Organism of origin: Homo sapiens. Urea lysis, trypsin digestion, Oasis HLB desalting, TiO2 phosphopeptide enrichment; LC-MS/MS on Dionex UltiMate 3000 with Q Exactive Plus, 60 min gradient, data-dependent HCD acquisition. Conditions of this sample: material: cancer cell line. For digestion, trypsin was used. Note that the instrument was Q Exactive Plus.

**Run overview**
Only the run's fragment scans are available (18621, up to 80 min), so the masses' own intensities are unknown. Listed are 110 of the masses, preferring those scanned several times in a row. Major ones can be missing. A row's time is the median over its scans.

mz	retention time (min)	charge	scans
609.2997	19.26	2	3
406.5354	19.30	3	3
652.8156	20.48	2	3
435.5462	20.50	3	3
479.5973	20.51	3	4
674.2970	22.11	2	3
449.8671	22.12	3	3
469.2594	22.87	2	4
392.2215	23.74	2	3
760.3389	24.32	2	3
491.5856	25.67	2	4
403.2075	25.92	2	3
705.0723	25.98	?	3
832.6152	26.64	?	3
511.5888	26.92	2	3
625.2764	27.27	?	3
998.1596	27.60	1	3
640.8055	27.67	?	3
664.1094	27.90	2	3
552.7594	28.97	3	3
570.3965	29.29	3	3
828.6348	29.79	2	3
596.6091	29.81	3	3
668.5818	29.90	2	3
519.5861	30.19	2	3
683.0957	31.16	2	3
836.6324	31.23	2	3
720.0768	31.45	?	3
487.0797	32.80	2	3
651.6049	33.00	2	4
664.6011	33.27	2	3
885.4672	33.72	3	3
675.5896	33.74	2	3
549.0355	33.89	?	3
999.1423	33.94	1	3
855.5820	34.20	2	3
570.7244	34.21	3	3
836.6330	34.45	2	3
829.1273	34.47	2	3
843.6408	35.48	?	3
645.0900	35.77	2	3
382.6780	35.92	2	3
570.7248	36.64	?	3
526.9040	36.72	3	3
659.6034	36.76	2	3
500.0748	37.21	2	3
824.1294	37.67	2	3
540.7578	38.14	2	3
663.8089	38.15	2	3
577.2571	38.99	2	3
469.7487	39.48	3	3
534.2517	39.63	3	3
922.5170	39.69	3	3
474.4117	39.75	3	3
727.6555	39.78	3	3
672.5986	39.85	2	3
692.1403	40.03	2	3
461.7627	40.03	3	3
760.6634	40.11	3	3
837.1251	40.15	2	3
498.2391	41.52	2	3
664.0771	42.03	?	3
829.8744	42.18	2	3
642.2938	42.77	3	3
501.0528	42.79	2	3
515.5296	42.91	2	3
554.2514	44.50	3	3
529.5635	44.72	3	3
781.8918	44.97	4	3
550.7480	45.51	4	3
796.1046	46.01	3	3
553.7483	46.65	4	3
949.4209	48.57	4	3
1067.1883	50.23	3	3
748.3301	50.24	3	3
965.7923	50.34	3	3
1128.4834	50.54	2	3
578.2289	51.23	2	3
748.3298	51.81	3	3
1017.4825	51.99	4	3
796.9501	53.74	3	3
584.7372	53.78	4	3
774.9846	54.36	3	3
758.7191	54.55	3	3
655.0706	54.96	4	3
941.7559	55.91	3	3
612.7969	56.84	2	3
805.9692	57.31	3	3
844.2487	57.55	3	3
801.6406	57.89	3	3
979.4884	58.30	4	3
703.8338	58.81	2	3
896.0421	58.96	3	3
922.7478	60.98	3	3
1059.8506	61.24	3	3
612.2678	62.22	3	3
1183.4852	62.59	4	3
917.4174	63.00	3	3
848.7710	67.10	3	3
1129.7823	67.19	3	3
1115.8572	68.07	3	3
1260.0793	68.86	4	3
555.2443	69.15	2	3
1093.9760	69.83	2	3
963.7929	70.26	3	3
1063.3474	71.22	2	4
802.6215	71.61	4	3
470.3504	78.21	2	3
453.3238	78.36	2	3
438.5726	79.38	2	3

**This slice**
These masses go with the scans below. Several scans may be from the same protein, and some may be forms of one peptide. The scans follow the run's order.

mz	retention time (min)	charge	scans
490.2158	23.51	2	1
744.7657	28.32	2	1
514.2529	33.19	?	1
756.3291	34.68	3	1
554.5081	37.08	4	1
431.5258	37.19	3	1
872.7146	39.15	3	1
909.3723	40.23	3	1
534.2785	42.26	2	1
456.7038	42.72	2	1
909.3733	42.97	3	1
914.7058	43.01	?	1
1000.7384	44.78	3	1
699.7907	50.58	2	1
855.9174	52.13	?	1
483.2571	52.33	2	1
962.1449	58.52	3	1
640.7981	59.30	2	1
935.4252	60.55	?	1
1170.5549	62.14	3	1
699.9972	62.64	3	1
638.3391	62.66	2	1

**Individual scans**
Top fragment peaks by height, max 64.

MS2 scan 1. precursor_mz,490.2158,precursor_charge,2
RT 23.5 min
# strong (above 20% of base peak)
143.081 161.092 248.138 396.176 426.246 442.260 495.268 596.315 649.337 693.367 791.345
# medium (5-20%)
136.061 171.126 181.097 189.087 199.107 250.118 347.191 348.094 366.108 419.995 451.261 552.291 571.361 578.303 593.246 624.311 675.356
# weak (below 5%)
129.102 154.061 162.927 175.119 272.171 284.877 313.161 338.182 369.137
Labelled peaks: 161.092: a2 | 175.119: y1 | 181.097: int. TP-H2O | 189.087: b2 | 199.107: int. TP | 248.138: y5-H3PO4++ | 272.171: y2 | 347.191: y7-H3PO4++ | 348.094: int. PTS(ph)-H2O | 366.108: int. PTS(ph) | 396.176: y7++ | 426.246: y4 | 495.268: y5-H3PO4 | 593.246: y5 | 596.315: y6-H3PO4 | 693.367: y7-H3PO4 | 791.345: y7
Peptide matches: {"STPTS(ph)PGPR": "99%"}

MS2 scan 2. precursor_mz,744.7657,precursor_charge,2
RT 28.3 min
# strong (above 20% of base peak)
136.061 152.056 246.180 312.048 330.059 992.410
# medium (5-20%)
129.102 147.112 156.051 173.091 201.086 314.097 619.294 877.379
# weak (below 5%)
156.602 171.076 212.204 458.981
Labelled peaks: 129.102: y1-H2O | 147.112: y1 | 173.091: a2 | 201.086: b2 | 246.180: y2 | 619.294: y5 | 877.379: y7 | 992.410: y8
Peptide matches: {"AES(ph)EDEEEEDVK": "99%"}

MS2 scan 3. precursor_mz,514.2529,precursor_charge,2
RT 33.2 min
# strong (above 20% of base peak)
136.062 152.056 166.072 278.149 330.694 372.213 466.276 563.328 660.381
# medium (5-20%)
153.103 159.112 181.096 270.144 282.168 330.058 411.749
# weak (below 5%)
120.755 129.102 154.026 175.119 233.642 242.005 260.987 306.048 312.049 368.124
Labelled peaks: 159.112: a2 | 175.119: y1 | 233.642: y4++ | 270.144: b3-H3PO4 | 282.168: y5++ | 330.694: y6++ | 368.124: b3 | 372.213: y7-H3PO4++ | 466.276: y4 | 563.328: y5 | 660.381: y6
Peptide matches: {"SVT(ph)PPPPPR": "90%"}

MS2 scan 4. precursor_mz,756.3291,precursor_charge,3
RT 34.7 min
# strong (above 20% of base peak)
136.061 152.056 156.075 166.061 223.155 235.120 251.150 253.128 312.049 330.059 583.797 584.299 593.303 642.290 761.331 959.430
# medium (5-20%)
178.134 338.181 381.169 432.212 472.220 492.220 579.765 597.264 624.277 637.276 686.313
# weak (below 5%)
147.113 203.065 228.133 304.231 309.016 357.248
Labelled peaks: 156.075: y1 | 223.155: a2 | 235.120: y2-H2O | 251.150: b2 | 253.128: y2 | 338.181: b3 | 381.169: y6++ | 472.220: y8-H3PO4++ | 492.220: y4-NH3 | 579.765: y10-H3PO4++ | 597.264: b6 | 624.277: y5 | 637.276: y11-H3PO4++ | 761.331: y6
Peptide matches: {"LHSDSGISVDSQS(ph)LHDQQPH": "65%", "LHSDSGISVDS(ph)QSLHDQQPH": "30%"}

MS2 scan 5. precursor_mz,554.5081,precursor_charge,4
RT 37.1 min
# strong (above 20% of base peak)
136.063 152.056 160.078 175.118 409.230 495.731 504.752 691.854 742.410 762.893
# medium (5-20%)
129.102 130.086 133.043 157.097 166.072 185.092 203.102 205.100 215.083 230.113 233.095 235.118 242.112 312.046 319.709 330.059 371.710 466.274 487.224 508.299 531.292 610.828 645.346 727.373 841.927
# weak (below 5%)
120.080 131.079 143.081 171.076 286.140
Labelled peaks: 175.118: y1 | 205.100: a2 | 215.083: b2-H2O | 230.113: int. SAA | 233.095: b2 | 371.710: y6++ | 409.230: y3 | 508.299: y4 | 531.292: y9-H3PO4++ | 645.346: y5 | 691.854: y12-H3PO4++ | 727.373: y13-H3PO4++ | 742.410: y6 | 762.893: y14-H3PO4++ | 841.927: y16-H3PO4++
Peptide matches: {"MTTTSAAAYGTHLS(ph)PHVPHR": "95%"}

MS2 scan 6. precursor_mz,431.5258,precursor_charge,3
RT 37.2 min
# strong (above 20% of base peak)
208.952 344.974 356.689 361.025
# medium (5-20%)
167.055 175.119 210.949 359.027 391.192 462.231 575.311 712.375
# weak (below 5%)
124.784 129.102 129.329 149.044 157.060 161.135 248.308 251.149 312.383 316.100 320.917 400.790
Labelled peaks: 175.119: y1 | 356.689: y6++ | 391.192: y3 | 462.231: y4 | 575.311: y5 | 712.375: y6
Peptide matches: {"S(ph)DNALHLASER": "99%"}

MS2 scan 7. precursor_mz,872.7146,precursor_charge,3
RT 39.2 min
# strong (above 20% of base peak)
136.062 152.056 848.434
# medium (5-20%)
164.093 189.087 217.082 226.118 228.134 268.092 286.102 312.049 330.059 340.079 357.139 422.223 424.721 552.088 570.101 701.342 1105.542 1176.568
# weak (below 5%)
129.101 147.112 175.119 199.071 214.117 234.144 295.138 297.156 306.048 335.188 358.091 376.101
Labelled peaks: 129.101: y1-H2O | 147.112: y1 | 189.087: a2 | 199.071: b2-H2O | 214.117: int. VN | 217.082: b2 | 226.118: int. PQ | 234.144: y2 | 286.102: b3-H2O | 297.156: int. PQA | 335.188: y3 | 357.139: b4-H2O | 422.223: y4 | 424.721: y8++ | 701.342: y13++ | 848.434: y8 | 1105.542: y10 | 1176.568: y11
Peptide matches: {"DTSATSQSVNGS(ph)PQAEQPSLESTSK": "35%", "DTS(ph)ATSQSVNGSPQAEQPSLESTSK": "20%", "DTSATSQS(ph)VNGSPQAEQPSLESTSK": "15%", "DTSATS(ph)QSVNGSPQAEQPSLESTSK": "15%", "none of these": "15%"}

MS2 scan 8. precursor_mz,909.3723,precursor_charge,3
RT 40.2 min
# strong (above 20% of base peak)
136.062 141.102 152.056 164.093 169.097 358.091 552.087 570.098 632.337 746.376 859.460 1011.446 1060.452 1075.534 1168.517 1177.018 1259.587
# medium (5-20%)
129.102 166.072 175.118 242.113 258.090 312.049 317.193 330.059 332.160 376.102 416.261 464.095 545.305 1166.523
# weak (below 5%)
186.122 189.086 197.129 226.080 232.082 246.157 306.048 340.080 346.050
Labelled peaks: 141.102: int. PA-CO | 169.097: int. PA | 175.118: y1 | 246.157: y2 | 258.090: b3-H2O | 317.193: y3 | 332.160: int. PAY | 416.261: y4 | 545.305: y5 | 632.337: y6 | 746.376: y7 | 859.460: y8 | 1011.446: y19-H3PO4++ | 1075.534: y10 | 1177.018: y22-H3PO4++ | 1259.587: y12-H3PO4
Peptide matches: {"GSMPAYSGNNM(ox)DKS(ph)DSELNSEVAAR": "75%", "GSMPAYS(ph)GNNM(ox)DKSDSELNSEVAAR": "15%", "GSMPAYSGNNM(ox)DKSDS(ph)ELNSEVAAR": "5%"}

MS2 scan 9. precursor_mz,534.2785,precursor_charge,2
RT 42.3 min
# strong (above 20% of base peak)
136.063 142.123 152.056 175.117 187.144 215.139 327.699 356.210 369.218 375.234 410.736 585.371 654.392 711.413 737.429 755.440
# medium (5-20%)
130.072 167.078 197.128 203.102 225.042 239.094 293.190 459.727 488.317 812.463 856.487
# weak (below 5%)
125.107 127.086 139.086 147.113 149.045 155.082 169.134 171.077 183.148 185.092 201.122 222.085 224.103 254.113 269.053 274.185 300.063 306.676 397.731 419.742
Labelled peaks: 175.117: y1 | 185.092: int. TT-H2O | 187.144: a2 | 197.128: b2-H2O | 201.122: int. TV | 203.102: int. TT | 215.139: b2 | 269.053: int. TS(ph) | 274.185: y2 | 293.190: y5++ | 327.699: y6-H3PO4++ | 375.234: y3 | 488.317: y4 | 585.371: y5 | 654.392: y6-H3PO4 | 755.440: y7-H3PO4 | 856.487: y8-H3PO4
Peptide matches: {"ITTS(ph)PITVR": "99%"}

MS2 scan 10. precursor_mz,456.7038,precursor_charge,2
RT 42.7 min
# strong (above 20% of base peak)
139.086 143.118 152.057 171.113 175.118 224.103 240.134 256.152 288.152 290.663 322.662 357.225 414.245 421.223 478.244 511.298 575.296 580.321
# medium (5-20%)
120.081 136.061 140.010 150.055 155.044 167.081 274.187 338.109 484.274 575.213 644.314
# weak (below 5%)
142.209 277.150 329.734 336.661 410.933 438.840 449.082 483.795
Labelled peaks: 143.118: a2 | 171.113: b2 | 175.118: y1 | 240.134: b3-H3PO4 | 256.152: y5-CH4SO++ | 274.187: y2 | 288.152: y5++ | 322.662: y6-H3PO4++ | 338.109: b3 | 357.225: y3-CH4SO | 414.245: y4-CH4SO | 421.223: y3 | 478.244: y4 | 511.298: y5-CH4SO | 575.296: y5 | 644.314: y6-H3PO4
Peptide matches: {"GLS(ph)PGM(ox)VR": "99%"}

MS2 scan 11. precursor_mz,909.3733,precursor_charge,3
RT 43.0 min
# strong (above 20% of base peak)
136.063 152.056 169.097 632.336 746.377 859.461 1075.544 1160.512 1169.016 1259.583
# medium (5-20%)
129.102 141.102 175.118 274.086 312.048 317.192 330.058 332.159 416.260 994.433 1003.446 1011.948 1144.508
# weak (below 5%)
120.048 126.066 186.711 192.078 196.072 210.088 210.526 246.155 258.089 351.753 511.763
Labelled peaks: 141.102: int. PA-CO | 169.097: int. PA | 175.118: y1 | 246.155: y2 | 274.086: b3-H2O | 317.192: y3 | 332.159: int. PAY | 416.260: y4 | 632.336: y6 | 746.377: y7 | 859.461: y8 | 1003.446: y19-H3PO4++ | 1075.544: y10 | 1169.016: y22-H3PO4++ | 1259.583: y12-H3PO4
Peptide matches: {"GSM(ox)PAYSGNNMDKS(ph)DSELNSEVAAR": "55%", "GSM(ox)PAYS(ph)GNNMDKSDSELNSEVAAR": "20%", "GSM(ox)PAYSGNNMDKSDS(ph)ELNSEVAAR": "15%"}

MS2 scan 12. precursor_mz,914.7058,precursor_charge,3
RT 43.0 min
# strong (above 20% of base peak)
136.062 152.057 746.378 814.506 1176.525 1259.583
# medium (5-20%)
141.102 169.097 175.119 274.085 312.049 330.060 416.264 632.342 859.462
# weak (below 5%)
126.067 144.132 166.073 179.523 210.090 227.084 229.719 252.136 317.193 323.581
Labelled peaks: 175.119: y1 | 274.085: b3-H2O | 317.193: y3 | 416.264: y4 | 632.342: y6 | 746.378: y7 | 859.462: y8 | 1259.583: y12-H3PO4
Peptide matches: {"GSM(ox)PAYSGNNM(ox)DKSDS(ph)ELNSEVAAR": "45%", "GSM(ox)PAYSGNNM(ox)DKS(ph)DSELNSEVAAR": "35%", "GSM(ox)PAYS(ph)GNNM(ox)DKSDSELNSEVAAR": "5%", "GS(ph)M(ox)PAYSGNNM(ox)DKSDSELNSEVAAR": "5%", "none of these": "10%"}

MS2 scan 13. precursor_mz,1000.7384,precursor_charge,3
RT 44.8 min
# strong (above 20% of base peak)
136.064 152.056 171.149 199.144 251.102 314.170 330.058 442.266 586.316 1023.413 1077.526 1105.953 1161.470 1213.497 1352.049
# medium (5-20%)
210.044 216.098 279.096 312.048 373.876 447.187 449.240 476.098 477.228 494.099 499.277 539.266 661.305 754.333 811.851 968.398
Labelled peaks: 171.149: a2 | 199.144: b2 | 216.098: int. SQ | 251.102: int. YS | 279.096: int. DY | 314.170: b3 | 442.266: y4 | 449.240: a4 | 477.228: b4 | 539.266: y10++ | 586.316: y6 | 661.305: y12++ | 754.333: y14++ | 811.851: y15++ | 968.398: y18-H3PO4++ | 1077.526: y10 | 1105.953: y20-H3PO4++ | 1213.497: y22-H3PO4++
Peptide matches: {"VVDYSQFQES(ph)DDADEDYGRDSGPPTK": "90%"}

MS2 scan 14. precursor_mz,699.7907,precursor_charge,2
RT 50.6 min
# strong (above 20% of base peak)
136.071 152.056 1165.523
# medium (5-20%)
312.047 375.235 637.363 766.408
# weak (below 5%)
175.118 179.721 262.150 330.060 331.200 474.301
Labelled peaks: 175.118: y1 | 262.150: y2 | 375.235: y3 | 474.301: y4 | 637.363: y5 | 766.408: y6
Peptide matches: {"YS(ph)GNMEYVISR": "75%", "Y(ph)SGNMEYVISR": "25%"}

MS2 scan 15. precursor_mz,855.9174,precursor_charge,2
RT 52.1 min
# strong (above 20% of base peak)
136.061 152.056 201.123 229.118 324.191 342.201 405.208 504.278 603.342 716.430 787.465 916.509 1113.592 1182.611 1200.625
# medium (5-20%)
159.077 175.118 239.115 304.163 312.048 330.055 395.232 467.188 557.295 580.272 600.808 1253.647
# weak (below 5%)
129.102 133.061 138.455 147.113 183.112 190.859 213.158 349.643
Labelled peaks: 159.077: int. AS | 175.118: y1 | 201.123: a2 | 213.158: int. VL | 229.118: b2 | 304.163: y2 | 324.191: b3-H2O | 342.201: b3 | 395.232: b4-H2O | 405.208: y3 | 504.278: y4 | 557.295: y10-H3PO4++ | 600.808: y11-H3PO4++ | 603.342: y5 | 716.430: y6 | 787.465: y7 | 916.509: y8 | 1113.592: y10-H3PO4 | 1200.625: y11-H3PO4
Peptide matches: {"EVLASS(ph)QEALVVTER": "98%"}

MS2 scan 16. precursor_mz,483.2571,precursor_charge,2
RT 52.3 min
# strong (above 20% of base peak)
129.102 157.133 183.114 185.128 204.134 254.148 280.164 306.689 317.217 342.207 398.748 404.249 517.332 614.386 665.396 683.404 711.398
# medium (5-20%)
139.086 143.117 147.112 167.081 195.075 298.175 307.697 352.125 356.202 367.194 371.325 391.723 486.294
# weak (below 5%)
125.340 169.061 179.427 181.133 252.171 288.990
Labelled peaks: 129.102: y1-H2O | 147.112: y1 | 157.133: a2 | 185.128: b2 | 204.134: y2 | 254.148: b3-H3PO4 | 280.164: int. PLS-H2O | 298.175: int. PLS | 307.697: y6++ | 317.217: y3 | 342.207: y7-H3PO4++ | 352.125: b3 | 398.748: y8-H3PO4++ | 404.249: y4 | 517.332: y5 | 614.386: y6 | 683.404: y7-H3PO4
Peptide matches: {"ALS(ph)PLSLGK": "99%"}

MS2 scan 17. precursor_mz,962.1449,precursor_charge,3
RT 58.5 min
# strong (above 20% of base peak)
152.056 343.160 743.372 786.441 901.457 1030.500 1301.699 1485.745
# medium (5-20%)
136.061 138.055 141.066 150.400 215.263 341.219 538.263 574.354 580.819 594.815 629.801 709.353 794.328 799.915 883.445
Labelled peaks: 343.160: int. PSSA | 574.354: y6 | 594.815: b11-H3PO4++ | 743.372: y15++ | 786.441: y8 | 799.915: y16++ | 883.445: y9-H2O | 901.457: y9 | 1030.500: y10 | 1301.699: b12-H3PO4 | 1485.745: y15
Peptide matches: {"KKYDLESAS(ph)AILPSSAIEDPDLGSLGK": "30%", "KKYDLES(ph)ASAILPSSAIEDPDLGSLGK": "30%", "none of these": "40%"}

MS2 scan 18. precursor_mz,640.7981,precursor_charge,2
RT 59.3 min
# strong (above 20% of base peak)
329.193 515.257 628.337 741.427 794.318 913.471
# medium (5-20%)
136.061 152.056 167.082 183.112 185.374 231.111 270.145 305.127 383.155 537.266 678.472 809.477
Labelled peaks: 270.145: b3-H3PO4 | 329.193: y3 | 515.257: y5 | 628.337: y6 | 741.427: y7 | 913.471: y9
Peptide matches: {"SS(ph)LGDLLGEGPR": "50%", "S(ph)SLGDLLGEGPR": "35%"}

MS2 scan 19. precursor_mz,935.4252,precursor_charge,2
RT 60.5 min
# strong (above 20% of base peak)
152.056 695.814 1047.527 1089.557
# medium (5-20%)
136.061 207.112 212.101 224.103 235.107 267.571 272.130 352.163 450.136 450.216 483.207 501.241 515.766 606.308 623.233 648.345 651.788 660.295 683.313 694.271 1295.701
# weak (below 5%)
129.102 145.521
Labelled peaks: 129.102: y1-H2O | 224.103: b3-H3PO4 | 352.163: b4-H3PO4 | 450.136: b4 | 450.216: y4 | 483.207: b5-H3PO4 | 606.308: y6 | 683.313: b7-H3PO4 | 1089.557: y10
Peptide matches: {"S(ph)PGQMTVPLC(cam)IGVSTDK": "90%"}

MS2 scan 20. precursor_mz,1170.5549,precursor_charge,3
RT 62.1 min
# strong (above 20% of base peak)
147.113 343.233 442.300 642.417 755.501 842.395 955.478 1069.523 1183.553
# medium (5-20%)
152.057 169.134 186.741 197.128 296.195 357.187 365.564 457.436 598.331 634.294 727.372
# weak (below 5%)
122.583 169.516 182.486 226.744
Labelled peaks: 147.113: y1 | 169.134: int. VP-CO | 197.128: int. VP | 296.195: int. VVP | 343.233: y3 | 357.187: b3 | 442.300: y4 | 598.331: b5 | 634.294: b11-NH3++ | 642.417: y6 | 727.372: b6 | 755.501: y7 | 842.395: b7 | 955.478: b8 | 1069.523: b9
Peptide matches: {"RAEQIEDINNTGTESASEEGDDS(ph)LLITVVPVK": "30%", "RAEQIEDINNTGTESAS(ph)EEGDDSLLITVVPVK": "20%", "RAEQIEDINNTGTES(ph)ASEEGDDSLLITVVPVK": "20%", "RAEQIEDINNTGT(ph)ESASEEGDDSLLITVVPVK": "10%", "none of these": "20%"}

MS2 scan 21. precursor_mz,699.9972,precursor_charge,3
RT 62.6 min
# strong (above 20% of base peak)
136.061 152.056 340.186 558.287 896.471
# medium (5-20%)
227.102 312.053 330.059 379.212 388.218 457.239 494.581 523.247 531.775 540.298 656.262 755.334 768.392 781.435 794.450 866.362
Labelled peaks: 227.102: int. PE | 340.186: b3 | 388.218: y4 | 457.239: y5-H3PO4 | 540.298: b5 | 558.287: y6-H3PO4 | 656.262: y6 | 755.334: y7 | 781.435: b7 | 866.362: y8-NH3 | 896.471: b8
Peptide matches: {"IPEISIQDM(ox)TAQVTS(ph)PSGK": "85%", "none of these": "15%"}

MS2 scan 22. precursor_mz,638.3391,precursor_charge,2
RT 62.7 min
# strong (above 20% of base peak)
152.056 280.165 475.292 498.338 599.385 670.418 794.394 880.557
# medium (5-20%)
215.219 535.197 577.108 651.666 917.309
Labelled peaks: 475.292: y9-H3PO4++ | 498.338: y4 | 599.385: y5 | 670.418: y6 | 880.557: y8
Peptide matches: {"DLS(ph)PLATPIIR": "99%"}

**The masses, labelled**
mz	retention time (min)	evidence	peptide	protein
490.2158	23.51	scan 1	STPTS(ph)PGPR	ATXN2L
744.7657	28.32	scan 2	AES(ph)EDEEEEDVK	NPM1
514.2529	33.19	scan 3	SVT(ph)PPPPPR	LATS1
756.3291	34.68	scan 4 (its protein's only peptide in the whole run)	LHSDSGISVDSQS(ph)LHDQQPH (site uncertain)	NGFR (rests on one peptide)
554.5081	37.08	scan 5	MTTTSAAAYGTHLS(ph)PHVPHR	ITGB4
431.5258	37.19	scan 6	S(ph)DNALHLASER	PRICKLE2
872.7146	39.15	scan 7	DTSATSQSVNGS(ph)PQAEQPSLESTSK (only a guess)	ZC3HC1, if the peptide is right
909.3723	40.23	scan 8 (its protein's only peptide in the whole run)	GSMPAYSGNNM(ox)DKS(ph)DSELNSEVAAR (site uncertain)	CYBRD1 (rests on one peptide)
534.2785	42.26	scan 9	ITTS(ph)PITVR	LATS1
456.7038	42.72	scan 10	GLS(ph)PGM(ox)VR	FLNA
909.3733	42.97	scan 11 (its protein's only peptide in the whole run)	GSM(ox)PAYSGNNMDKS(ph)DSELNSEVAAR (site uncertain)	CYBRD1 (rests on one peptide)
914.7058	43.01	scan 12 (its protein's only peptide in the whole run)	GSM(ox)PAYSGNNM(ox)DKSDS(ph)ELNSEVAAR (site uncertain)	CYBRD1 (rests on one peptide)
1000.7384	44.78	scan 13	VVDYSQFQES(ph)DDADEDYGRDSGPPTK	NUCKS1
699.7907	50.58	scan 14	YS(ph)GNMEYVISR (site uncertain)	LATS1
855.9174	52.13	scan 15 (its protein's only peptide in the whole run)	EVLASS(ph)QEALVVTER	GREM2 (rests on one peptide)
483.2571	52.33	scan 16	ALS(ph)PLSLGK	CENPF
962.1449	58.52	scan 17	KKYDLESAS(ph)AILPSSAIEDPDLGSLGK (only a guess)	RAB11FIP5, if the peptide is right
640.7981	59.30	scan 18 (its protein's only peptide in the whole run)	SS(ph)LGDLLGEGPR (site uncertain)	PLEKHO2 (rests on one peptide)
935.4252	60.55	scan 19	S(ph)PGQMTVPLC(cam)IGVSTDK	HJURP
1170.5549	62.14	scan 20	RAEQIEDINNTGTESASEEGDDS(ph)LLITVVPVK (only a guess)	NEXN, if the peptide is right
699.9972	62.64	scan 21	IPEISIQDM(ox)TAQVTS(ph)PSGK	FLNA
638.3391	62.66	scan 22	DLS(ph)PLATPIIR	ATF2

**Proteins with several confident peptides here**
- Scans 3, 9 and 14: 3 peptides of Serine/threonine-protein kinase LATS1 (LATS1, O95835). These scans cover residues 244-252, 277-287 and 610-618 of its 1130 residues.
- Scans 10 and 21: 2 peptides of Filamin-A (FLNA, P21333). These scans cover residues 1457-1464 and 2166-2184 of its 2647 residues.